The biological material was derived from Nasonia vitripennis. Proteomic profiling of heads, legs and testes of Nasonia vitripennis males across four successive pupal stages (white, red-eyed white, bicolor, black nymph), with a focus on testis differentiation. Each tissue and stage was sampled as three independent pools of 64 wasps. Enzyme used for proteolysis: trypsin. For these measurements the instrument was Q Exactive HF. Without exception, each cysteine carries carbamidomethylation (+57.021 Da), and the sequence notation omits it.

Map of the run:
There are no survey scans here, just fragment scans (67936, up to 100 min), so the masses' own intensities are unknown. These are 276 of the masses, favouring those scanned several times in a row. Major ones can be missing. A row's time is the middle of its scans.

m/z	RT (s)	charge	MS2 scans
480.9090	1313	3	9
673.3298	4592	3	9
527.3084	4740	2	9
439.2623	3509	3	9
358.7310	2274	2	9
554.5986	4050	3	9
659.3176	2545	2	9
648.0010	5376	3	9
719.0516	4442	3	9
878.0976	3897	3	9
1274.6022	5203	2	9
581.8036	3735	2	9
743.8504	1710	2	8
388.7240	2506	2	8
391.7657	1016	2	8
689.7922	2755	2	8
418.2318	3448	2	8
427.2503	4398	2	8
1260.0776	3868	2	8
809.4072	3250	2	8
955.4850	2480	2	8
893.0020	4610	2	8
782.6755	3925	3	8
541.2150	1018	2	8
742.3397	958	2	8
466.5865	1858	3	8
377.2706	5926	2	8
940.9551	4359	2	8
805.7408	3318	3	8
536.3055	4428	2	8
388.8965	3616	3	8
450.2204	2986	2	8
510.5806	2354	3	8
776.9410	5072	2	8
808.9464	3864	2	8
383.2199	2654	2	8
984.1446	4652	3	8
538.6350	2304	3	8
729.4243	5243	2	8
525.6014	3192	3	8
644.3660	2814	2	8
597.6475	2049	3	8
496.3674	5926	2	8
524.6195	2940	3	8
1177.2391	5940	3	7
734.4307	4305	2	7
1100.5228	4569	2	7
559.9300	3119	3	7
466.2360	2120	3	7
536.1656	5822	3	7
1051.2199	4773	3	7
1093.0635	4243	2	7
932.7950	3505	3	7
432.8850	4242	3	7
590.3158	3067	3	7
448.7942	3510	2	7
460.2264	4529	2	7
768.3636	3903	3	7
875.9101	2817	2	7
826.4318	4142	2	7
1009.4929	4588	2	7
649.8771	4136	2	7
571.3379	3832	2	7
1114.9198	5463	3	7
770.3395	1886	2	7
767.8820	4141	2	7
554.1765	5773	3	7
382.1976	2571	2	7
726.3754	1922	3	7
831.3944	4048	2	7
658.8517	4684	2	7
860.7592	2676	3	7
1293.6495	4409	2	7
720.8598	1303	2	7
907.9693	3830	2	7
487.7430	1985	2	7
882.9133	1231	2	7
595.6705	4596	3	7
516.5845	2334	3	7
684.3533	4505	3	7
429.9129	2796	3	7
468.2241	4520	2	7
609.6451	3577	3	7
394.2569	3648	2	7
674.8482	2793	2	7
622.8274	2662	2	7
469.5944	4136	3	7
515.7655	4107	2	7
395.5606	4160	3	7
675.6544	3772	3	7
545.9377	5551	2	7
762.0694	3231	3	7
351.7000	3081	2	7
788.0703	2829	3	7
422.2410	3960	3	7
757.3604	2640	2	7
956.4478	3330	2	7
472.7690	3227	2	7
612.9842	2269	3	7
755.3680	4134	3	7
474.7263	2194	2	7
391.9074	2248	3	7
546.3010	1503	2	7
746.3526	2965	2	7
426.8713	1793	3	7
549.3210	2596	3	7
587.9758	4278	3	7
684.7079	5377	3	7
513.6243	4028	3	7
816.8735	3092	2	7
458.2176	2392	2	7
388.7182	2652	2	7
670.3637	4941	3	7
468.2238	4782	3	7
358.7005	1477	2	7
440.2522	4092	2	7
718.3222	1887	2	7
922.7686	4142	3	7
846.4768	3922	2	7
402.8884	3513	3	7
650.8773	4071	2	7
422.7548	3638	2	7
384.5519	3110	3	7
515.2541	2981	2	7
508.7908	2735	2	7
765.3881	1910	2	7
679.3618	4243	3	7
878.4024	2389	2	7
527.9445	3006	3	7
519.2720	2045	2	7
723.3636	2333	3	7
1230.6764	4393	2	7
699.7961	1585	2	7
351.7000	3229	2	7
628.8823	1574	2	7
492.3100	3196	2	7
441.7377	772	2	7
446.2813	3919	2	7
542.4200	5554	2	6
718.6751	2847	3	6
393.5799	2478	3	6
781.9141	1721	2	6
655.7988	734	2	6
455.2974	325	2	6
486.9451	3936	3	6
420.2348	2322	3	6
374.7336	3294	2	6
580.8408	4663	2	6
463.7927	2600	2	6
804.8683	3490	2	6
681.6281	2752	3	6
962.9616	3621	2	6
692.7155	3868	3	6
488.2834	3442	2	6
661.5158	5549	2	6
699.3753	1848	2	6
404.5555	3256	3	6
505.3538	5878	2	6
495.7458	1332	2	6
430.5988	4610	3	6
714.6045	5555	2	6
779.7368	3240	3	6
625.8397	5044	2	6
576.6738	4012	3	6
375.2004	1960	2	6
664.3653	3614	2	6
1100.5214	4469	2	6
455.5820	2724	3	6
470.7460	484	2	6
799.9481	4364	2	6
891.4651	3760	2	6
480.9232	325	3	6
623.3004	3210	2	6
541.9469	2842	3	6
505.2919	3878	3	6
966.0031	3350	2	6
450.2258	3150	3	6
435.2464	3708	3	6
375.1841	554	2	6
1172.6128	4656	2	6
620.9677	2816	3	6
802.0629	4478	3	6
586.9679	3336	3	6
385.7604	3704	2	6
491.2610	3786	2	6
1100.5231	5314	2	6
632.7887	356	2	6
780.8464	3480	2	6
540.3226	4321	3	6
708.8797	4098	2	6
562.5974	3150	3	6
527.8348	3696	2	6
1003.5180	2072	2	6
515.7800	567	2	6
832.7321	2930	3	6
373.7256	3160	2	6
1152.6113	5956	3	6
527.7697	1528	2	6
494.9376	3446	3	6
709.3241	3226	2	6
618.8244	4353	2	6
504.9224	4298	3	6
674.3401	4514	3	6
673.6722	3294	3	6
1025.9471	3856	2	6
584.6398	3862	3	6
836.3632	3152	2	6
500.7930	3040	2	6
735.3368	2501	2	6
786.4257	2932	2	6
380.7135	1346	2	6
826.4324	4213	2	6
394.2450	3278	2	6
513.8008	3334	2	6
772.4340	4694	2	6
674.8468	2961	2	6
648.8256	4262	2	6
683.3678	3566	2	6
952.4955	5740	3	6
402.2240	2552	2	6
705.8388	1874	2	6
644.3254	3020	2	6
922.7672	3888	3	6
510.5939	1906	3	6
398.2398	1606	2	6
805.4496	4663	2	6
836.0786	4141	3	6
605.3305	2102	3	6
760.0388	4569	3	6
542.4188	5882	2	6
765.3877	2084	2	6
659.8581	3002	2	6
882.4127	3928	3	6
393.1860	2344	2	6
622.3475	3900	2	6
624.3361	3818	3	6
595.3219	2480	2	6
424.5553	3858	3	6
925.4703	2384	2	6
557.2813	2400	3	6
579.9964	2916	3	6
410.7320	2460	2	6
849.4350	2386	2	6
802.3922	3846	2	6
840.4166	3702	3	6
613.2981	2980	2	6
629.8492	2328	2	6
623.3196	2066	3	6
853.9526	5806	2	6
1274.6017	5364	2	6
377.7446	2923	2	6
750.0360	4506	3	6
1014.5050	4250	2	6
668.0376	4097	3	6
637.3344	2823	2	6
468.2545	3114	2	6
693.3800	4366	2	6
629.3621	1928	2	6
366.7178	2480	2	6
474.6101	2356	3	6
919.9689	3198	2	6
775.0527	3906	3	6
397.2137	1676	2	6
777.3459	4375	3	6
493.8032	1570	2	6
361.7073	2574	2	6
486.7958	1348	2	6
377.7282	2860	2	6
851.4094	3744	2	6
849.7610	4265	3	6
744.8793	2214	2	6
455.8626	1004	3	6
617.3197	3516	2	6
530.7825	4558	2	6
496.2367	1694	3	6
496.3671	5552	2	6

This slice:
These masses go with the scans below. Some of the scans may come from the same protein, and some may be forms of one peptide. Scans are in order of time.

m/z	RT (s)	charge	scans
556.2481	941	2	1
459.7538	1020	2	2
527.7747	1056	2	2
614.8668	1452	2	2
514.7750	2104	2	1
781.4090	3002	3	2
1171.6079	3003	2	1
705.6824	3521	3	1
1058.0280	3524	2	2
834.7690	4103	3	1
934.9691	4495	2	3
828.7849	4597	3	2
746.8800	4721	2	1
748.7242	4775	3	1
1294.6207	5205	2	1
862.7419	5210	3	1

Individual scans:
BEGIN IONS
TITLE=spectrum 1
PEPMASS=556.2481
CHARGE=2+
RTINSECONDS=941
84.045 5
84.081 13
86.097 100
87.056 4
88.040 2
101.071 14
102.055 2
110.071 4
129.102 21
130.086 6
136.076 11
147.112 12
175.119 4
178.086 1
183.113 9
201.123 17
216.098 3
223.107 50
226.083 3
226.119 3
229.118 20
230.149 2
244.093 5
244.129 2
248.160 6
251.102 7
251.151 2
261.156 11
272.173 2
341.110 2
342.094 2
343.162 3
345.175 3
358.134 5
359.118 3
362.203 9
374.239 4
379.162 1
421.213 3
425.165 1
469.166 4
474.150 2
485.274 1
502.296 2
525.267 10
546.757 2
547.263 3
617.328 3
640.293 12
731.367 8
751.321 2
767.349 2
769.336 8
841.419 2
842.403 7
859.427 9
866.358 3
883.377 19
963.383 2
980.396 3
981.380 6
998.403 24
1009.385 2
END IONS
Peptide call: IDNEDYNTK [99%]
From: non-specific serine/threonine protein kinase (A0A7M7T6N7)
Interpreted peaks: y1+ at 147.112, y2+ at 248.160, y3+ at 362.203, y4+ at 525.267, y5+ at 640.293, y6+ at 769.336, y7+ at 883.377, y8+ at 998.403, b2+ at 229.118, b3+ at 343.162, y1-H2O+ at 129.102, y1-NH3+ at 130.086, y2-H2O+ at 230.149, y3-NH3+ at 345.175, y6-H2O+ at 751.321, y7-NH3+ at 866.358, y8-H2O+ at 980.396, y8-NH3+ at 981.380, a2+ at 201.123, internal NT at 216.098, internal NE-H2O at 226.083, internal NE at 244.093, internal DNE-H2O at 341.110, internal DNE at 359.118, immonium E-H2O at 84.045, immonium K-NH3 at 84.081, immonium L/I at 86.097, immonium N at 87.056, immonium D at 88.040, immonium E at 102.055, immonium Y at 136.076
Probably co-isolated: SYQNDQINK [z=2] - b2+ at 251.102, y2+ at 261.156, y3+ at 374.239, b3+ at 379.162, y4+ at 502.296, y5+ at 617.328, y6+ at 731.367, y7+ at 859.427

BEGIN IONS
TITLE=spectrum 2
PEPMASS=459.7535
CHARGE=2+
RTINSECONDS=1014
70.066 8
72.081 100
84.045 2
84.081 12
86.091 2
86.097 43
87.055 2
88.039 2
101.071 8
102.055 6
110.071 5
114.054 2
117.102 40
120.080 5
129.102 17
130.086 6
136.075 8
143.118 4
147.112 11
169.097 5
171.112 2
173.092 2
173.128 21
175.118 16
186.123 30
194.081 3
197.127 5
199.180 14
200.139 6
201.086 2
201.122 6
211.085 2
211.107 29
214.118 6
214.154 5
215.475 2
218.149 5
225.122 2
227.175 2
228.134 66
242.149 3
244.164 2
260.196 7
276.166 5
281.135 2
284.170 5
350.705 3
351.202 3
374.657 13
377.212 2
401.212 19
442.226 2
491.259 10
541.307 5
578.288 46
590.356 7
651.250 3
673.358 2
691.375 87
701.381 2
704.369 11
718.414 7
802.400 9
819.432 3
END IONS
Peptide call: VQLSNTTR [99%]
From: non-specific serine/threonine protein kinase (A0A7M7T6N7)
Interpreted peaks: y1+ at 175.118, y2+ at 276.166, y3+ at 377.212, y4+ at 491.259, y5+ at 578.288, y6+ at 691.375, y7+ at 819.432, b2+ at 228.134, y5-NH3++ at 281.135, y6-H2O+ at 673.358, y7-NH3+ at 802.400, y7-H2O++ at 401.212, b2-NH3+ at 211.107, a2+ at 200.139, internal LS-CO at 173.128, internal LS at 201.122, internal QL-CO at 214.154, internal QL at 242.149, immonium V at 72.081, immonium Q-NH3 at 84.045, immonium L/I at 86.097, immonium N at 87.055, immonium Q at 101.071

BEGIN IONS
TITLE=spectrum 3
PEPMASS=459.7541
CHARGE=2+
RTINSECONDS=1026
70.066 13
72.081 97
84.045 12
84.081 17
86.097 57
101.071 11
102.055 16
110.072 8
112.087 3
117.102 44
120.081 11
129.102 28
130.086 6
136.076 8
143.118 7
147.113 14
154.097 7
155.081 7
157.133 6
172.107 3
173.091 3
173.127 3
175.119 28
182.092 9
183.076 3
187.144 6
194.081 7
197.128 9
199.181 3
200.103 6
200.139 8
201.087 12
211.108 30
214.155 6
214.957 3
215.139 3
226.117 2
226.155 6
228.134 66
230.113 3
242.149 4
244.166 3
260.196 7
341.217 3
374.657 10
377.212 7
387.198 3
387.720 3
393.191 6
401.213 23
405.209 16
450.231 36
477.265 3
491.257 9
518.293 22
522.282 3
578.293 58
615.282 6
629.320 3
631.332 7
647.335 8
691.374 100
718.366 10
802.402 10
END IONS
Same precursor as scan 2 and at about the same time. The peaks in common include that scan's b2+, y1+, y3+, y4+, y5+ and y6+.
Peptide call: VQLSNTTR [99%]
From: non-specific serine/threonine protein kinase (A0A7M7T6N7)
Interpreted peaks: y1+ at 175.119, y3+ at 377.212, y4+ at 491.257, y5+ at 578.293, y6+ at 691.374, b2+ at 228.134, b3+ at 341.217, y7-NH3+ at 802.402, y7-H2O++ at 401.213, b2-NH3+ at 211.108, a2+ at 200.139, internal QL-CO at 214.155, internal QL at 242.149, immonium V at 72.081, immonium Q-NH3 at 84.045, immonium L/I at 86.097, immonium Q at 101.071, immonium R-NH3 at 112.087

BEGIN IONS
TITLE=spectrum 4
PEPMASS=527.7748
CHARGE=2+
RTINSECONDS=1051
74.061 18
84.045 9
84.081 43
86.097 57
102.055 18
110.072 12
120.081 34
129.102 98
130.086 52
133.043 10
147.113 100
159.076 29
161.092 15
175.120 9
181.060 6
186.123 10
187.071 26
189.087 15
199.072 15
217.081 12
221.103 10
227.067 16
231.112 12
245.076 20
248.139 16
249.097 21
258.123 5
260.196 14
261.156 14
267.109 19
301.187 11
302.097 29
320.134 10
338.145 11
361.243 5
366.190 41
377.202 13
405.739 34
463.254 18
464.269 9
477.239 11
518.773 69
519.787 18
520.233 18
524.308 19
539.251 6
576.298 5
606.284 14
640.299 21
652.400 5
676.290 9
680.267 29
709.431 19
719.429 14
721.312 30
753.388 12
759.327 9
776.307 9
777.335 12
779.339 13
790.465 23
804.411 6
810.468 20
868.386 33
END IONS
Peptide call: EDTGKYTIK [99%]
From: non-specific serine/threonine protein kinase (A0A7M7T6N7)
Interpreted peaks: y1+ at 147.113, y2+ at 260.196, y3+ at 361.243, y4+ at 524.308, y5+ at 652.400, y7+ at 810.468, y7++ at 405.739, y8++ at 463.254, b2+ at 245.076, y1-H2O+ at 129.102, y1-NH3+ at 130.086, b2-H2O+ at 227.067, b6-H2O+ at 676.290, b7-H2O+ at 777.335, a1+ at 102.055, a2+ at 217.081, precursor-H2O++ at 518.773, immonium T at 74.061, immonium E-H2O at 84.045, immonium K-NH3 at 84.081, immonium L/I at 86.097

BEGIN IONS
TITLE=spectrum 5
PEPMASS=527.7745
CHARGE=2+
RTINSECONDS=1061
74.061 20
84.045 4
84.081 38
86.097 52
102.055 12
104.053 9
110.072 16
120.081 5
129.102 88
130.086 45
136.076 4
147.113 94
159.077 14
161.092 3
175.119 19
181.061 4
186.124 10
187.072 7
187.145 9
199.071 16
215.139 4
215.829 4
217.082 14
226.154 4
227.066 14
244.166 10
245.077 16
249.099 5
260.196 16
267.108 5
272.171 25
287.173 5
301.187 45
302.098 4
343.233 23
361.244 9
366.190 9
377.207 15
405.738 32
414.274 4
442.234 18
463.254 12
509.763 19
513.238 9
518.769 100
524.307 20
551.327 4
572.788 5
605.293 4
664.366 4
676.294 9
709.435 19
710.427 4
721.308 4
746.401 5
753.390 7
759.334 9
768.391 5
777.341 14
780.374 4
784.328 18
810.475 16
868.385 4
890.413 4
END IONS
The same precursor as scan 4 and at about the same time. The peaks in common include that scan's b2+, y1+, y2+, y3+, y4+, y7+, y7++ and y8++.
Peptide call: EDTGKYTIK [99%]
From: non-specific serine/threonine protein kinase (A0A7M7T6N7)
Interpreted peaks: y1+ at 147.113, y2+ at 260.196, y3+ at 361.244, y4+ at 524.307, y6+ at 709.435, y7+ at 810.475, y7++ at 405.738, y8++ at 463.254, b2+ at 245.077, y1-H2O+ at 129.102, y1-NH3+ at 130.086, y3-H2O+ at 343.233, b2-H2O+ at 227.066, b5-H2O+ at 513.238, b6-H2O+ at 676.294, b7-H2O+ at 777.341, b8-H2O+ at 890.413, a1+ at 102.055, a2+ at 217.082, precursor-H2O++ at 518.769, internal TG at 159.077, internal GK at 186.124, internal TI-CO at 187.145, internal TI at 215.139, internal TGK at 287.173, immonium T at 74.061, immonium E-H2O at 84.045, immonium K-NH3 at 84.081, immonium L/I at 86.097, immonium Y at 136.076

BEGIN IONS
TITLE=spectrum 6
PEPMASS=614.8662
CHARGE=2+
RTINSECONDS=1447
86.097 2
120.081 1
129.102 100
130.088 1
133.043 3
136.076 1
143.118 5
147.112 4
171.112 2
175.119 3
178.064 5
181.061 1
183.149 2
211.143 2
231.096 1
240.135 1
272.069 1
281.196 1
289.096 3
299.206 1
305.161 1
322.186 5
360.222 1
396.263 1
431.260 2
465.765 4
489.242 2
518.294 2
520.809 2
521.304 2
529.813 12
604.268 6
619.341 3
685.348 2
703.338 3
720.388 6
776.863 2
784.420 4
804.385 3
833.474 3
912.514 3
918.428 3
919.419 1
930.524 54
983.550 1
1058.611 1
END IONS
Peptide call: GIKPLTTSANVK [99%]
From: non-specific serine/threonine protein kinase (A0A7M7T6N7)
Interpreted peaks: y1+ at 147.112, y3+ at 360.222, y4+ at 431.260, y5+ at 518.294, y6+ at 619.341, y7+ at 720.388, y8+ at 833.474, y9+ at 930.524, y9++ at 465.765, y10+ at 1058.611, y10++ at 529.813, b2+ at 171.112, b3+ at 299.206, b4+ at 396.263, b10+ at 983.550, y1-H2O+ at 129.102, y1-NH3+ at 130.088, y9-H2O+ at 912.514, y10-H2O++ at 520.809, y10-NH3++ at 521.304, b3-H2O+ at 281.196, a2+ at 143.118, internal PL-CO at 183.149, internal PL at 211.143, immonium L/I at 86.097

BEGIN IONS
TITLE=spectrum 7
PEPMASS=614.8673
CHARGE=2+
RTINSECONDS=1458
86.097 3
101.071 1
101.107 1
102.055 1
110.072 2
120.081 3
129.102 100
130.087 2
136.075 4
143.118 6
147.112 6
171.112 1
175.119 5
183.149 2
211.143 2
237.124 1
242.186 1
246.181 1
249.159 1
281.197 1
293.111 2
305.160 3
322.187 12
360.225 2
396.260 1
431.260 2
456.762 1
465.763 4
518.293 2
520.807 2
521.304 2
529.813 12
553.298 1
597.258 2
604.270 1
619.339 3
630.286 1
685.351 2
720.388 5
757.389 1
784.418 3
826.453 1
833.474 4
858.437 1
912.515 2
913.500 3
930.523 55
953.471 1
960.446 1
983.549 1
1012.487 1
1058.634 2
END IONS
The same precursor as scan 6 and at about the same time. Recurring here: scan 6's y4+, y5+, y6+, y7+, y8+, y9+, y9++ and y10++.
Peptide call: GIKPLTTSANVK [99%]
From: non-specific serine/threonine protein kinase (A0A7M7T6N7)
Interpreted peaks: y1+ at 147.112, y2+ at 246.181, y3+ at 360.225, y4+ at 431.260, y5+ at 518.293, y6+ at 619.339, y7+ at 720.388, y8+ at 833.474, y9+ at 930.523, y9++ at 465.763, y10++ at 529.813, b2+ at 171.112, b4+ at 396.260, b10+ at 983.549, y1-H2O+ at 129.102, y1-NH3+ at 130.087, y9-H2O+ at 912.515, y9-NH3+ at 913.500, y9-H2O++ at 456.762, y10-H2O++ at 520.807, y10-NH3++ at 521.304, b3-H2O+ at 281.197, a2+ at 143.118, internal PL-CO at 183.149, internal PL at 211.143, internal IK at 242.186, immonium L/I at 86.097, immonium K at 101.107

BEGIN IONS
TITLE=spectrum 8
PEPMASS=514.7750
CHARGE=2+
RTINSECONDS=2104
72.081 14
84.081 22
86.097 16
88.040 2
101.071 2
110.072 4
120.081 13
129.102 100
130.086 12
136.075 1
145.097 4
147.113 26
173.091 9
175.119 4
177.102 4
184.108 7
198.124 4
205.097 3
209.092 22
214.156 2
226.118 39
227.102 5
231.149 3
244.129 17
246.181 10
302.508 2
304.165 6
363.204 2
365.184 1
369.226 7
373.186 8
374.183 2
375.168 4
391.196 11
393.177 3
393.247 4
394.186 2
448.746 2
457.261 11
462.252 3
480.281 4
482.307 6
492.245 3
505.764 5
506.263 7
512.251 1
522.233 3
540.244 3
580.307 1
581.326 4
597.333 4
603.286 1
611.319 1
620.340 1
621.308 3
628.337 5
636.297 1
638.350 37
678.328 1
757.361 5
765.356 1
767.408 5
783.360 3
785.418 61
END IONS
Peptide call: DKFGTSFVK [99%]
From: non-specific serine/threonine protein kinase (A0A7M7T6N7)
Interpreted peaks: y1+ at 147.113, y2+ at 246.181, y3+ at 393.247, y4+ at 480.281, y5+ at 581.326, y6+ at 638.350, y7+ at 785.418, y8++ at 457.261, b2+ at 244.129, b3+ at 391.196, b6+ at 636.297, b7+ at 783.360, y1-H2O+ at 129.102, y1-NH3+ at 130.086, y6-H2O+ at 620.340, y7-H2O+ at 767.408, y8-NH3++ at 448.746, b2-H2O+ at 226.118, b2-NH3+ at 227.102, b3-H2O+ at 373.186, b7-H2O+ at 765.356, a1+ at 88.040, a3+ at 363.204, precursor-H2O++ at 505.764, precursor-NH3++ at 506.263, internal FG-CO at 177.102, internal FG at 205.097, internal FGTS at 393.177, immonium V at 72.081, immonium K-NH3 at 84.081, immonium F at 120.081

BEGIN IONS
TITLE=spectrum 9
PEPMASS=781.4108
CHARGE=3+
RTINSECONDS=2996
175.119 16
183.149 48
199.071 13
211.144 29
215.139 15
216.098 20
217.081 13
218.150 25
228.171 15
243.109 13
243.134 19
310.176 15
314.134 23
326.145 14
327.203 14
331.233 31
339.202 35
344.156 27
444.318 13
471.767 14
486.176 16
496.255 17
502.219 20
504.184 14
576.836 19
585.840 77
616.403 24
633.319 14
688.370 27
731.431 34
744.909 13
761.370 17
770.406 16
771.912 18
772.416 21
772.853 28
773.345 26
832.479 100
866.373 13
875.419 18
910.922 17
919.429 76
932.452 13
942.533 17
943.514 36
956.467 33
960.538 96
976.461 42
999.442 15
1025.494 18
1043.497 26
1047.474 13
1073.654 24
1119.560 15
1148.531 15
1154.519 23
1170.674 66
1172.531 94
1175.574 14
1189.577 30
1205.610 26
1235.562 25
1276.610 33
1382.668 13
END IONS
Peptide call: VKAVNEEGESEPLQTDTAILAK [99%]
From: non-specific serine/threonine protein kinase (A0A7M7T6N7)
Interpreted peaks: y2+ at 218.150, y3+ at 331.233, y4+ at 444.318, y6+ at 616.403, y7+ at 731.431, y8+ at 832.479, y9+ at 960.538, y11+ at 1170.674, y11++ at 585.840, b2+ at 228.171, b7+ at 770.406, b9+ at 956.467, b10+ at 1043.497, b11+ at 1172.531, b13+ at 1382.668, y9-H2O+ at 942.533, y9-NH3+ at 943.514, y9-H2O++ at 471.767, y11-H2O++ at 576.836, b2-NH3+ at 211.144, b10-H2O+ at 1025.494, internal ES-H2O at 199.071, internal ES at 217.081, internal SEP at 314.134, internal PLQ at 339.202
Probably co-isolated: AGNTCPSETFSGGVTNGAHWYK [z=3] - b3+ at 243.109, y2+ at 310.176, b4+ at 344.156, y3+ at 496.255, b5+ at 504.184, y4+ at 633.319, y6+ at 761.370, y7+ at 875.419, y8+ at 976.461, y11+ at 1189.577, y12+ at 1276.610

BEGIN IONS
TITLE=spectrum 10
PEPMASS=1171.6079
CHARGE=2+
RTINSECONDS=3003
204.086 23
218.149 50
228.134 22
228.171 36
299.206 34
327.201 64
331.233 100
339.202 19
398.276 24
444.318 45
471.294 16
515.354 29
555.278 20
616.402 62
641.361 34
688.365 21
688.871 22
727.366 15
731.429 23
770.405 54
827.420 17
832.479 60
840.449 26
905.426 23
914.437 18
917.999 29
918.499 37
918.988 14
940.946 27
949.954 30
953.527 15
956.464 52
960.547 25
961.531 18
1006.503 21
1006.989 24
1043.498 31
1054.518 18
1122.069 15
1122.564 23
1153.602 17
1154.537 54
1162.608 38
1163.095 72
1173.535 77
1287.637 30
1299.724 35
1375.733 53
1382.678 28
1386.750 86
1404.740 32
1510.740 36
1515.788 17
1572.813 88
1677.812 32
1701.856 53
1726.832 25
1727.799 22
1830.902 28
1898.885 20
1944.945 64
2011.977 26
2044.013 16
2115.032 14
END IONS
The same neutral mass as scan 9, in a different charge state and at about the same time. Shared peaks include scan 9's b13+, y2+, y3+, y4+, y6+, y7+, y8+ and y9+.
Peptide call: VKAVNEEGESEPLQTDTAILAK [98%]
From: non-specific serine/threonine protein kinase (A0A7M7T6N7)
Interpreted peaks: y2+ at 218.149, y3+ at 331.233, y4+ at 444.318, y5+ at 515.354, y6+ at 616.402, y7+ at 731.429, y8+ at 832.479, y9+ at 960.547, y12+ at 1299.724, y13+ at 1386.750, y14+ at 1515.788, y15+ at 1572.813, y16+ at 1701.856, y17+ at 1830.902, y18+ at 1944.945, y19+ at 2044.013, y20+ at 2115.032, y21++ at 1122.069, b2+ at 228.171, b3+ at 299.206, b4+ at 398.276, b6+ at 641.361, b7+ at 770.405, b8+ at 827.420, b9+ at 956.464, b10+ at 1043.498, b13+ at 1382.678, b14+ at 1510.740, b16+ at 1726.832, b17++ at 914.437, b18+ at 1898.885, b18++ at 949.954, b19+ at 2011.977, b19++ at 1006.503, b11-H2O+ at 1154.537, b17-H2O++ at 905.426, b18-H2O++ at 940.946, b20-NH3++ at 1054.518, precursor-H2O++ at 1162.608, precursor-NH3++ at 1163.095, internal PLQ at 339.202, internal PLQTD at 555.278, y21++ M+1 at 1122.564

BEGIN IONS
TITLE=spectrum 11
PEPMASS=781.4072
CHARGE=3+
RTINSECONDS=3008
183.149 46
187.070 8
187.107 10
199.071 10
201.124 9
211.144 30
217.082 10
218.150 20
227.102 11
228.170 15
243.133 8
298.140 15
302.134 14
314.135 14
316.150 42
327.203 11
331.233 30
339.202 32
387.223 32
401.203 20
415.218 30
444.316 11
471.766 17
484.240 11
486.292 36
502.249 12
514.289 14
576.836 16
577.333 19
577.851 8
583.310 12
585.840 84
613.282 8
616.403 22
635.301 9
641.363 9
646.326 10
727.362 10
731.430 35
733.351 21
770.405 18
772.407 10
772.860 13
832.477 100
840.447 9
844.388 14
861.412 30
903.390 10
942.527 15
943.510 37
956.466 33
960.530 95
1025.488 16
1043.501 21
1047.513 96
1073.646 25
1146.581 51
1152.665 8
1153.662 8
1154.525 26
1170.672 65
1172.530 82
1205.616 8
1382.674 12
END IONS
The same neutral mass as scan 10, in a different charge state and at about the same time. Shared peaks include scan 10's b13+, y2+, y3+, y4+, y6+, y7+, y8+ and y9+.
Peptide call: VKAVNEEGESEPLQTDTAILAK [99%]
From: non-specific serine/threonine protein kinase (A0A7M7T6N7)
Interpreted peaks: y2+ at 218.150, y3+ at 331.233, y4+ at 444.316, y6+ at 616.403, y7+ at 731.430, y8+ at 832.477, y9+ at 960.530, y11+ at 1170.672, y11++ at 585.840, b2+ at 228.170, b6+ at 641.363, b7+ at 770.405, b9+ at 956.466, b10+ at 1043.501, b12++ at 635.301, b13+ at 1382.674, y2-NH3+ at 201.124, y9-H2O+ at 942.527, y9-NH3+ at 943.510, y9-H2O++ at 471.766, y11-H2O+ at 1152.665, y11-H2O++ at 576.836, b2-NH3+ at 211.144, b10-H2O+ at 1025.488, b11-H2O+ at 1154.525, internal EG at 187.070, internal ES-H2O at 199.071, internal ES at 217.082, internal EP at 227.102, internal SEP at 314.135, internal PLQ at 339.202, internal DTAI at 401.203, y11-H2O++ M+1 at 577.333, y11-H2O+ M+1 at 1153.662
Probably co-isolated: LSDVVSVQSCPEIK [z=2] - b3+ at 316.150, b4+ at 415.218, y4+ at 486.292, b5+ at 514.289, y5+ at 646.326, y6+ at 733.351, y7+ at 861.412, y9+ at 1047.513, y10+ at 1146.581

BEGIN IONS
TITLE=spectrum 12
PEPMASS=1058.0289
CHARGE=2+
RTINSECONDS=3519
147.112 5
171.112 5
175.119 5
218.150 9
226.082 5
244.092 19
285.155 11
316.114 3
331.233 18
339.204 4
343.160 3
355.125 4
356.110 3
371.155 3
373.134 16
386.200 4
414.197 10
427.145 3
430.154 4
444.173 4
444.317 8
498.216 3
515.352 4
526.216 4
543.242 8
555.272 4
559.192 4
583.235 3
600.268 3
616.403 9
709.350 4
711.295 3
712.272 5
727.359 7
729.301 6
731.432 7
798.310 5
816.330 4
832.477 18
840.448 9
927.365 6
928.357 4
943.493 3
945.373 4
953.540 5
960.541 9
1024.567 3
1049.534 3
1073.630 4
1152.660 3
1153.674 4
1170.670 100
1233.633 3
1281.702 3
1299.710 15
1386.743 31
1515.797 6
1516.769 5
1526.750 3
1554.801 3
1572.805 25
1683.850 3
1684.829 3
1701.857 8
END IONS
Relative to scan 11, this peptide measures about 227.16 Da lighter. Shared peaks include scan 11's y2+, y3+, y4+, y6+, y7+, y8+, y9+ and y11+. Moved by the same mass: scan 11's b6+ to 414.197 (b4+ here), b7+ to 543.242 (b5+ here), b9+ to 729.301 (b7+ here), b10+ to 816.330 (b8+ here).
Peptide call: AVNEEGESEPLQTDTAILAK [99%]
From: non-specific serine/threonine protein kinase (A0A7M7T6N7)
Interpreted peaks: y1+ at 147.112, y2+ at 218.150, y3+ at 331.233, y4+ at 444.317, y5+ at 515.352, y6+ at 616.403, y7+ at 731.432, y8+ at 832.477, y9+ at 960.541, y10+ at 1073.630, y11+ at 1170.670, y12+ at 1299.710, y13+ at 1386.743, y14+ at 1515.797, y15+ at 1572.805, y16+ at 1701.857, b2+ at 171.112, b3+ at 285.155, b4+ at 414.197, b5+ at 543.242, b6+ at 600.268, b7+ at 729.301, b8+ at 816.330, b9+ at 945.373, y9-NH3+ at 943.493, y11-H2O+ at 1152.660, y12-H2O+ at 1281.702, y15-H2O+ at 1554.801, y16-H2O+ at 1683.850, y16-NH3+ at 1684.829, b5-NH3+ at 526.216, b6-NH3+ at 583.235, b7-H2O+ at 711.295, b7-NH3+ at 712.272, b9-H2O+ at 927.365, b9-NH3+ at 928.357, a4+ at 386.200, internal NE-H2O at 226.082, internal NE at 244.092, internal EEG at 316.114, internal PLQ at 339.204, internal VNE at 343.160, internal NEE-H2O at 355.125, internal NEE at 373.134, internal NEEG at 430.154, internal PLQTD at 555.272

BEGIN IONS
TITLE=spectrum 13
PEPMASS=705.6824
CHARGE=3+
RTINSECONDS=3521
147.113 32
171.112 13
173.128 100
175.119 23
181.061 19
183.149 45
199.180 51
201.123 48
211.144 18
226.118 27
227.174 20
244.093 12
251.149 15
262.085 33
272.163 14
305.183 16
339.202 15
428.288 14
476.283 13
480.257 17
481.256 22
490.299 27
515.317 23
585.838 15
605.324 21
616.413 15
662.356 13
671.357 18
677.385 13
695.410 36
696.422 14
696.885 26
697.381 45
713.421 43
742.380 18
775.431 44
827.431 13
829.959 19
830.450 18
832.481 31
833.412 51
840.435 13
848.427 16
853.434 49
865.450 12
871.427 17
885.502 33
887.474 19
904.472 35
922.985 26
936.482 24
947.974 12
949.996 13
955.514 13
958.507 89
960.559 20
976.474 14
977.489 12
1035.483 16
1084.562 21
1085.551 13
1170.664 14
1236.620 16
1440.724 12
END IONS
The same neutral mass as scan 12, at another charge and at about the same time. Shared peaks include that scan's b2+, y1+, y6+, y8+ and y11+.
Peptide call: AVNEEGESEPLQTDTAILAK [90%]
From: non-specific serine/threonine protein kinase (A0A7M7T6N7)
Interpreted peaks: y1+ at 147.113, y6+ at 616.413, y8+ at 832.481, y11+ at 1170.664, y11++ at 585.838, b2+ at 171.112, y2-NH3+ at 201.123, y7-H2O+ at 713.421
Probably co-isolated: SLAADDRLIEKEGIDTLTR [z=3] - y1+ at 175.119, y4+ at 490.299, y5+ at 605.324, y7+ at 775.431, y8+ at 904.472, b9+ at 955.514, b10+ at 1084.562

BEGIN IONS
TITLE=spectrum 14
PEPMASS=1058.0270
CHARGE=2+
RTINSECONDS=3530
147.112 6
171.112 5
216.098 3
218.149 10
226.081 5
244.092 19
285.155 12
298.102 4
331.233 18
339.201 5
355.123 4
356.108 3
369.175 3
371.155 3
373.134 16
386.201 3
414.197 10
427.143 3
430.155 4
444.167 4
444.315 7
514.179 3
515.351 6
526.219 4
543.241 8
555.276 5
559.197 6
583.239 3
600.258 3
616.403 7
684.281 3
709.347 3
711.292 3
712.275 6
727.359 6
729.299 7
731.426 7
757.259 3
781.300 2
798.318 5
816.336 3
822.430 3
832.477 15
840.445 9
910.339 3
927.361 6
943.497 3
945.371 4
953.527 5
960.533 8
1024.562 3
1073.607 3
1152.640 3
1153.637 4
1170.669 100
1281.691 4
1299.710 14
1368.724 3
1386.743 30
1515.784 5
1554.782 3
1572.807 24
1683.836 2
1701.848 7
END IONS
Same precursor as scan 12 and at about the same time. Recurring here: scan 12's y9+, y10+, y11+, y12+, y13+, y14+, y15+ and y16+.
Peptide call: AVNEEGESEPLQTDTAILAK [99%]
From: non-specific serine/threonine protein kinase (A0A7M7T6N7)
Interpreted peaks: y1+ at 147.112, y2+ at 218.149, y3+ at 331.233, y4+ at 444.315, y5+ at 515.351, y6+ at 616.403, y7+ at 731.426, y8+ at 832.477, y9+ at 960.533, y10+ at 1073.607, y11+ at 1170.669, y12+ at 1299.710, y13+ at 1386.743, y14+ at 1515.784, y15+ at 1572.807, y16+ at 1701.848, b2+ at 171.112, b3+ at 285.155, b4+ at 414.197, b5+ at 543.241, b6+ at 600.258, b7+ at 729.299, b8+ at 816.336, b9+ at 945.371, y11-NH3+ at 1153.637, y12-H2O+ at 1281.691, y13-H2O+ at 1368.724, y15-H2O+ at 1554.782, y16-H2O+ at 1683.836, b6-NH3+ at 583.239, b7-H2O+ at 711.292, b7-NH3+ at 712.275, b8-H2O+ at 798.318, b9-H2O+ at 927.361, a4+ at 386.201, internal NE-CO at 216.098, internal NE-H2O at 226.081, internal NE at 244.092, internal PLQ at 339.201, internal NEE-H2O at 355.123, internal NEE at 373.134, internal NEEG at 430.155, internal PLQTD at 555.276

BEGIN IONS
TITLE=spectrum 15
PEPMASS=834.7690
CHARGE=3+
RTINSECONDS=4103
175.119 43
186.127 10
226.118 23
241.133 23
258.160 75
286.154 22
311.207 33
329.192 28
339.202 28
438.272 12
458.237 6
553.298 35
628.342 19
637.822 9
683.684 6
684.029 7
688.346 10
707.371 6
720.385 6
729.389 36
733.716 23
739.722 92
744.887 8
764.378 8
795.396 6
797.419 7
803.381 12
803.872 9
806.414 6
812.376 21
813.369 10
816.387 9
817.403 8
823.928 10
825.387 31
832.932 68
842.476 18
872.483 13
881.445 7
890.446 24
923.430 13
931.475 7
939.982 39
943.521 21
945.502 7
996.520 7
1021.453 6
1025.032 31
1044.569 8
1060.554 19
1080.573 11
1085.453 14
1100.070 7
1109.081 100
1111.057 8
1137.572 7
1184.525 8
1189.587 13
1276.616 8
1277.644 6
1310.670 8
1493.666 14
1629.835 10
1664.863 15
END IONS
Peptide call: WVPAGIVDPEKTEHTITGLEPGR [99%]
From: non-specific serine/threonine protein kinase (A0A7M7T6N7)
Interpreted peaks: y1+ at 175.119, y3+ at 329.192, y4+ at 458.237, y6+ at 628.342, y7+ at 729.389, y8+ at 842.476, y9+ at 943.521, y10+ at 1080.573, y12+ at 1310.670, y15+ at 1664.863, y15++ at 832.932, y16++ at 890.446, y17++ at 939.982, y18++ at 996.520, y19++ at 1025.032, y20++ at 1060.554, y20+++ at 707.371, y21++ at 1109.081, y21+++ at 739.722, b2+ at 286.154, y15-H2O++ at 823.928, y16-H2O++ at 881.445, y17-NH3++ at 931.475, y21-H2O++ at 1100.070, a2+ at 258.160, internal PAG at 226.118, internal PAGI at 339.202, internal PAGIV at 438.272, internal PAGIVD at 553.298

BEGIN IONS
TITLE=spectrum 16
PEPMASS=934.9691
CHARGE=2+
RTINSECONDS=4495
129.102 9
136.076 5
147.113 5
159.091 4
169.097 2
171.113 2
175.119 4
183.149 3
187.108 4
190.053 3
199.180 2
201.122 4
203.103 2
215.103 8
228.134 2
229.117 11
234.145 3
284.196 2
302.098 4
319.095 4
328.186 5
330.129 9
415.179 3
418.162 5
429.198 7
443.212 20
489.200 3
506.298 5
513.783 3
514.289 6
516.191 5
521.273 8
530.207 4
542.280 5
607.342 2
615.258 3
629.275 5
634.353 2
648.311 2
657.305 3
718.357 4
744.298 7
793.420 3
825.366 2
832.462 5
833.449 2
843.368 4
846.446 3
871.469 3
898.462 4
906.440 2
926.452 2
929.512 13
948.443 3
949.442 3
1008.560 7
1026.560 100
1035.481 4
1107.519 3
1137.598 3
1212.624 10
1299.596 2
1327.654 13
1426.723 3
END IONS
Peptide call: LDVDVDGEPPPTITWSK [99%]
From: non-specific serine/threonine protein kinase (A0A7M7T6N7)
Interpreted peaks: y1+ at 147.113, y2+ at 234.145, y4+ at 521.273, y5+ at 634.353, y7+ at 832.462, y8+ at 929.512, y9+ at 1026.560, y9++ at 513.783, y11+ at 1212.624, y12+ at 1327.654, y13+ at 1426.723, b2+ at 229.117, b3+ at 328.186, b4+ at 443.212, b5+ at 542.280, b6+ at 657.305, b8+ at 843.368, y1-H2O+ at 129.102, y9-H2O+ at 1008.560, y10-H2O+ at 1137.598, b8-H2O+ at 825.366, a2+ at 201.122, a5+ at 514.289, precursor-NH3++ at 926.452, internal DV-CO at 187.108, internal DV at 215.103, internal DGE at 302.098, internal DVD at 330.129, internal DVDV at 429.198, internal PPPTI at 506.298, internal PPPTIT at 607.342, immonium W at 159.091

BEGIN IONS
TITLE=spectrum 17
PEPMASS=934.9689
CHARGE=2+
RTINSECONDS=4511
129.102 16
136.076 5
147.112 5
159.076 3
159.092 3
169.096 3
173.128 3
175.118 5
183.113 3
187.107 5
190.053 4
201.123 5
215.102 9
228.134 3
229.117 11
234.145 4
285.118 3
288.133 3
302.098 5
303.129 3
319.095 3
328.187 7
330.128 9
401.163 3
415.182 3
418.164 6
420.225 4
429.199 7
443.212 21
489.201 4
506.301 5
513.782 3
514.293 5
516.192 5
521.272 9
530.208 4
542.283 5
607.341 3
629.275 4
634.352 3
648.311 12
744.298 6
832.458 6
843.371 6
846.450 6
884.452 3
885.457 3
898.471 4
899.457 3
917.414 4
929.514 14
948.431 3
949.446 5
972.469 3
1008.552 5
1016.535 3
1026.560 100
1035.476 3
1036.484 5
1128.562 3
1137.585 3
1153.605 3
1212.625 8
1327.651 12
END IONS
Same precursor as scan 16 and at about the same time. The peaks in common include scan 16's y4+, y5+, y7+, y8+, y9+, y9++, y11+ and y12+.
Peptide call: LDVDVDGEPPPTITWSK [99%]
From: non-specific serine/threonine protein kinase (A0A7M7T6N7)
Interpreted peaks: y1+ at 147.112, y2+ at 234.145, y3+ at 420.225, y4+ at 521.272, y5+ at 634.352, y7+ at 832.458, y8+ at 929.514, y9+ at 1026.560, y9++ at 513.782, y11+ at 1212.625, y12+ at 1327.651, b2+ at 229.117, b3+ at 328.187, b4+ at 443.212, b5+ at 542.283, b8+ at 843.371, y1-H2O+ at 129.102, y9-H2O+ at 1008.552, y10-H2O+ at 1137.585, a2+ at 201.123, internal DV-CO at 187.107, internal DV at 215.102, internal TW at 288.133, internal DGE at 302.098, internal DVD at 330.128, internal VDGE at 401.163, internal DVDV at 429.199, internal PPPTI at 506.301, internal PPPTIT at 607.341, immonium W at 159.092

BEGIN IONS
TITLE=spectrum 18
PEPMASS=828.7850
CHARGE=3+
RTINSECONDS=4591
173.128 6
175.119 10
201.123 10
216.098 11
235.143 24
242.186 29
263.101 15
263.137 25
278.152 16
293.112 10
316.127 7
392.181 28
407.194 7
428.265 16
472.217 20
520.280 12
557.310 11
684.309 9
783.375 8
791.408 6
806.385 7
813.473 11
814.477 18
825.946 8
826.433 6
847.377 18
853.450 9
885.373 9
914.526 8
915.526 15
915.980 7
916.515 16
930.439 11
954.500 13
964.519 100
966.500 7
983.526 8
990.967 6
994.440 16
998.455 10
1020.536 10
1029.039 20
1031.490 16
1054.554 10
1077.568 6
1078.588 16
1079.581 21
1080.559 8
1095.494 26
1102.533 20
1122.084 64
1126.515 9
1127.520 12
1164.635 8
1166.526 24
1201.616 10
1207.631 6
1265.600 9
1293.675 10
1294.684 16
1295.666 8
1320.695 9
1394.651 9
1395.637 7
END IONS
Peptide call: LKWEPPIRDGGAPITGYIIEMK [90%]
From: non-specific serine/threonine protein kinase (A0A7M7T6N7)
Interpreted peaks: y2+ at 278.152, y3+ at 407.194, y4+ at 520.280, y7+ at 853.450, y8+ at 954.500, y10+ at 1164.635, y17++ at 915.980, y18++ at 964.519, y19++ at 1029.039, y20++ at 1122.084, b2+ at 242.186, b3+ at 428.265, b4+ at 557.310, b12+ at 1320.695, y19-NH3++ at 1020.536

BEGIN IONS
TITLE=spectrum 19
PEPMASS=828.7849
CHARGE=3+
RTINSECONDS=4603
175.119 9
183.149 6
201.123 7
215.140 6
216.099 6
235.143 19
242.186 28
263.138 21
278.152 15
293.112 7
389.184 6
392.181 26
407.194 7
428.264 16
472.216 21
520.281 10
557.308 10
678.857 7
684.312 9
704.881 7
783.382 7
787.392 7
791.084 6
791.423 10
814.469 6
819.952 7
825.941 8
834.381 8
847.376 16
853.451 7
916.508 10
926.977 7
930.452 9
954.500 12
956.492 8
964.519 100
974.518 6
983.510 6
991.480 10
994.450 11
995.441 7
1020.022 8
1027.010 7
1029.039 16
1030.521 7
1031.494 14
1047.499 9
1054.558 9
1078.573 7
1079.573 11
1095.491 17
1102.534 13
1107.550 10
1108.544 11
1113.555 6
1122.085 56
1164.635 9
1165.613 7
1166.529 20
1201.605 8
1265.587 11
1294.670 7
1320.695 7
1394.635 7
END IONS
Same precursor as scan 18 and at about the same time. Shared peaks include that scan's y3+, y4+, y7+, y8+, y10+, y18++, y19++ and y20++.
Peptide call: LKWEPPIRDGGAPITGYIIEMK [90%]
From: non-specific serine/threonine protein kinase (A0A7M7T6N7)
Interpreted peaks: y2+ at 278.152, y3+ at 407.194, y4+ at 520.281, y7+ at 853.451, y8+ at 954.500, y10+ at 1164.635, y18++ at 964.519, y19++ at 1029.039, y20++ at 1122.085, y21+++ at 791.084, b2+ at 242.186, b3+ at 428.264, b4+ at 557.308, b12+ at 1320.695, y3-H2O+ at 389.184, y19-H2O++ at 1020.022, y20-NH3++ at 1113.555, b18-NH3++ at 974.518, internal IT at 215.140, y21+++ M+1 at 791.423

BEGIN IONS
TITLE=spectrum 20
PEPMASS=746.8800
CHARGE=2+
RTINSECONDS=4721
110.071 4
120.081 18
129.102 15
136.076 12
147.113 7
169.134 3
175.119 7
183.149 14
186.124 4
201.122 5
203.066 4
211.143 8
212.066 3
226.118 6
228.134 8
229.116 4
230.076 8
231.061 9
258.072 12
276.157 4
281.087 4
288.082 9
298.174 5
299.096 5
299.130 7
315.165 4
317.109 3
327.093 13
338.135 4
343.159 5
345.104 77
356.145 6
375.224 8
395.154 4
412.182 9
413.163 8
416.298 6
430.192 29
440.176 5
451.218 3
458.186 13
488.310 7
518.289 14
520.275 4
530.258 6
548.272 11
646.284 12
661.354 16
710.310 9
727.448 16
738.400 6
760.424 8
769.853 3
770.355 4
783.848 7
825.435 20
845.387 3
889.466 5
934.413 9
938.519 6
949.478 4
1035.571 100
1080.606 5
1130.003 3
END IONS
Peptide call: DDGGLPLSSYIVEK [99%]
From: non-specific serine/threonine protein kinase (A0A7M7T6N7)
Interpreted peaks: y1+ at 147.113, y2+ at 276.157, y3+ at 375.224, y4+ at 488.310, y6+ at 738.400, y7+ at 825.435, y8+ at 938.519, y9+ at 1035.571, y9++ at 518.289, b2+ at 231.061, b3+ at 288.082, b4+ at 345.104, b5+ at 458.186, y1-H2O+ at 129.102, b4-H2O+ at 327.093, b5-H2O+ at 440.176, a2+ at 203.066, a4+ at 317.109, a5+ at 430.192, internal LP-CO at 183.149, internal LS at 201.122, internal LP at 211.143, internal GGL at 228.134, internal VE at 229.116, internal DGG at 230.076, internal PLS at 298.174, internal SSY at 338.135, internal DGGL at 343.159, internal LSSY at 451.218, internal PLSSY at 548.272, internal PLSSYI at 661.354, immonium Y at 136.076

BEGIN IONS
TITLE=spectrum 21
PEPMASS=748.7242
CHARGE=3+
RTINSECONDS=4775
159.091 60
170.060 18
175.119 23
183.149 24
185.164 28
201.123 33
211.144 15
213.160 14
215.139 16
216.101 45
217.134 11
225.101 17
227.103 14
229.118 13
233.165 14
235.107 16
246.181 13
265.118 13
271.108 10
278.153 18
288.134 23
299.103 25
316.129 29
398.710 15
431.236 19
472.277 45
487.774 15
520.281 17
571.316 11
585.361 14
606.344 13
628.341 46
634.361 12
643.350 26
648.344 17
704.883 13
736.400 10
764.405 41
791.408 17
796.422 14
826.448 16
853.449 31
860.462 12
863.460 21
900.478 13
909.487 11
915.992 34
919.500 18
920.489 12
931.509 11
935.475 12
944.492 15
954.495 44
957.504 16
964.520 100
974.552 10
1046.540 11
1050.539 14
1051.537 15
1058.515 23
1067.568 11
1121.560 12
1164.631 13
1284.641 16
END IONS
Peptide call: WEPPIRDGGAPITGYIIEMK as its M+1 isotope [90%]
From: non-specific serine/threonine protein kinase (A0A7M7T6N7)
Interpreted peaks: y2+ at 278.153, y4+ at 520.281, y6+ at 796.422, y7+ at 853.449, y8+ at 954.495, y9+ at 1067.568, y10+ at 1164.631, y17++ at 915.992, y18++ at 964.520, y18+++ at 643.350, b2+ at 316.129, y9-NH3+ at 1050.539, a2+ at 288.134, immonium W at 159.091, y9-NH3+ M+1 at 1051.537

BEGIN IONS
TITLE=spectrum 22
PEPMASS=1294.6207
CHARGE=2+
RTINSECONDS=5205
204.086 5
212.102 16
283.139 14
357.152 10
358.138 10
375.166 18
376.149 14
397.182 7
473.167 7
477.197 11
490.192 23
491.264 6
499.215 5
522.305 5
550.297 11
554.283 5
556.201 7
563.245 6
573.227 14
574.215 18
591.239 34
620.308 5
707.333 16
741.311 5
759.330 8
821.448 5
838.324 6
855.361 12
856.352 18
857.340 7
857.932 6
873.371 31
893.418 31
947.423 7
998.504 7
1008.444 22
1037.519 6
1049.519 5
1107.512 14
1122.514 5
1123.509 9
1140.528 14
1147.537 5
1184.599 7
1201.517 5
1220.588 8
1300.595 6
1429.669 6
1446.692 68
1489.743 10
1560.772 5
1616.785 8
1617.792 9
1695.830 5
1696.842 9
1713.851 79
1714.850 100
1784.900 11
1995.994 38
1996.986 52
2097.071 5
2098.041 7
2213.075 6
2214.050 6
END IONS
Peptide call: NPYDTPNAPGLPEIVDWSENMVK as its M+2 isotope [99%]
From: non-specific serine/threonine protein kinase (A0A7M7T6N7)
Interpreted peaks: y4+ at 491.264, y5+ at 620.308, y6+ at 707.333, y7+ at 893.418, y8+ at 1008.444, y9+ at 1107.512, y10+ at 1220.588, y12+ at 1446.692, y14+ at 1616.785, y15+ at 1713.851, y16+ at 1784.900, y18+ at 1995.994, y18++ at 998.504, b2+ at 212.102, b3+ at 375.166, b4+ at 490.192, b5+ at 591.239, b8+ at 873.371, b11+ at 1140.528, y12-NH3+ at 1429.669, y15-H2O+ at 1695.830, y15-NH3+ at 1696.842, b3-H2O+ at 357.152, b3-NH3+ at 358.138, b4-NH3+ at 473.167, b5-H2O+ at 573.227, b5-NH3+ at 574.215, b8-H2O+ at 855.361, b8-NH3+ at 856.352, b11-H2O+ at 1122.514, b11-NH3+ at 1123.509, b15-H2O+ at 1560.772, a5+ at 563.245, internal PNA at 283.139, internal PYD at 376.149, internal PYDT at 477.197, internal PNAPGL at 550.297, internal PEIVD at 554.283, y14+ M+1 at 1617.792, y15+ M+1 at 1714.850, y18+ M+1 at 1996.986

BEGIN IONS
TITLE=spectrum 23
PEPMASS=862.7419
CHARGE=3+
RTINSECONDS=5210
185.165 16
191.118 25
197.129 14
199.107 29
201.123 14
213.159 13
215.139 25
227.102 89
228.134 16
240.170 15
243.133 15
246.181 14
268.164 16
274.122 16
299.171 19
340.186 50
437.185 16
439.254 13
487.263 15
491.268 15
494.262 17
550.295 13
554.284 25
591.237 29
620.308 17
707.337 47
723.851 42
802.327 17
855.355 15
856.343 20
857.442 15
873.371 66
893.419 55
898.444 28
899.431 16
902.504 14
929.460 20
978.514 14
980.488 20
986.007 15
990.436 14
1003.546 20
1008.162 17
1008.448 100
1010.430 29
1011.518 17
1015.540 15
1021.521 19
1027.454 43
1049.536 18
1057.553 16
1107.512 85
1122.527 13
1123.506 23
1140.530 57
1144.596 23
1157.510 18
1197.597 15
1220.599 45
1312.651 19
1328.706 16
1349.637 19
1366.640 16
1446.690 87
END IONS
Peptide call: NPYDTPNAPGLPEIVDWSENMVK [98%]
From: non-specific serine/threonine protein kinase (A0A7M7T6N7)
Interpreted peaks: y2+ at 246.181, y4+ at 491.268, y5+ at 620.308, y6+ at 707.337, y7+ at 893.419, y8+ at 1008.448, y9+ at 1107.512, y10+ at 1220.599, y11+ at 1349.637, y12+ at 1446.690, y12++ at 723.851, b5+ at 591.237, b7+ at 802.327, b8+ at 873.371, b10+ at 1027.454, b11+ at 1140.530, b13+ at 1366.640, y8-H2O+ at 990.436, b8-H2O+ at 855.355, b8-NH3+ at 856.343, b10-NH3+ at 1010.430, b11-H2O+ at 1122.527, b11-NH3+ at 1123.506, internal IV-CO at 185.165, internal TP at 199.107, internal IV at 213.159, internal EI-CO at 215.139, internal PE at 227.102, internal EI at 243.133, internal PGL at 268.164, internal LPE at 340.186, internal PEIV at 439.254, internal PGLPE at 494.262, internal PNAPGL at 550.295, internal PEIVD at 554.284

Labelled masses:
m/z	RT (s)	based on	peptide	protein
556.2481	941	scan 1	IDNEDYNTK	non-specific serine/threonine protein kinase (A0A7M7T6N7)
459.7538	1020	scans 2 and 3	VQLSNTTR	non-specific serine/threonine protein kinase (A0A7M7T6N7)
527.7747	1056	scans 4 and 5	EDTGKYTIK	non-specific serine/threonine protein kinase (A0A7M7T6N7)
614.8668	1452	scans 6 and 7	GIKPLTTSANVK	non-specific serine/threonine protein kinase (A0A7M7T6N7)
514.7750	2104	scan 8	DKFGTSFVK	non-specific serine/threonine protein kinase (A0A7M7T6N7)
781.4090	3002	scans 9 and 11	VKAVNEEGESEPLQTDTAILAK	non-specific serine/threonine protein kinase (A0A7M7T6N7)
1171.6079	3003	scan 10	VKAVNEEGESEPLQTDTAILAK	non-specific serine/threonine protein kinase (A0A7M7T6N7)
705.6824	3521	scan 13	AVNEEGESEPLQTDTAILAK	non-specific serine/threonine protein kinase (A0A7M7T6N7)
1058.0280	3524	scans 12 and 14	AVNEEGESEPLQTDTAILAK	non-specific serine/threonine protein kinase (A0A7M7T6N7)
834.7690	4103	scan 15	WVPAGIVDPEKTEHTITGLEPGR	non-specific serine/threonine protein kinase (A0A7M7T6N7)
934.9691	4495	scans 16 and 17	LDVDVDGEPPPTITWSK	non-specific serine/threonine protein kinase (A0A7M7T6N7)
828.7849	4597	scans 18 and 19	LKWEPPIRDGGAPITGYIIEMK	non-specific serine/threonine protein kinase (A0A7M7T6N7)
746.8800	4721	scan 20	DDGGLPLSSYIVEK	non-specific serine/threonine protein kinase (A0A7M7T6N7)
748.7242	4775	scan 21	WEPPIRDGGAPITGYIIEMK as its M+1 isotope	non-specific serine/threonine protein kinase (A0A7M7T6N7)
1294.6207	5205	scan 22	NPYDTPNAPGLPEIVDWSENMVK as its M+2 isotope	non-specific serine/threonine protein kinase (A0A7M7T6N7)
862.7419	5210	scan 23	NPYDTPNAPGLPEIVDWSENMVK	non-specific serine/threonine protein kinase (A0A7M7T6N7)

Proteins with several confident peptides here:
- Scans 1, 2, 3, 4, 5, 6, 7, 8, 9, 10, 11, 12, 13, 14, 15, 16, 17, 18, 19, 20, 21, 22 and 23: 13 peptides of non-specific serine/threonine protein kinase (A0A7M7T6N7). These scans cover residues 3677-3731, 3777-3790, 3798-3820 and 3826-3901 of its 9453 residues.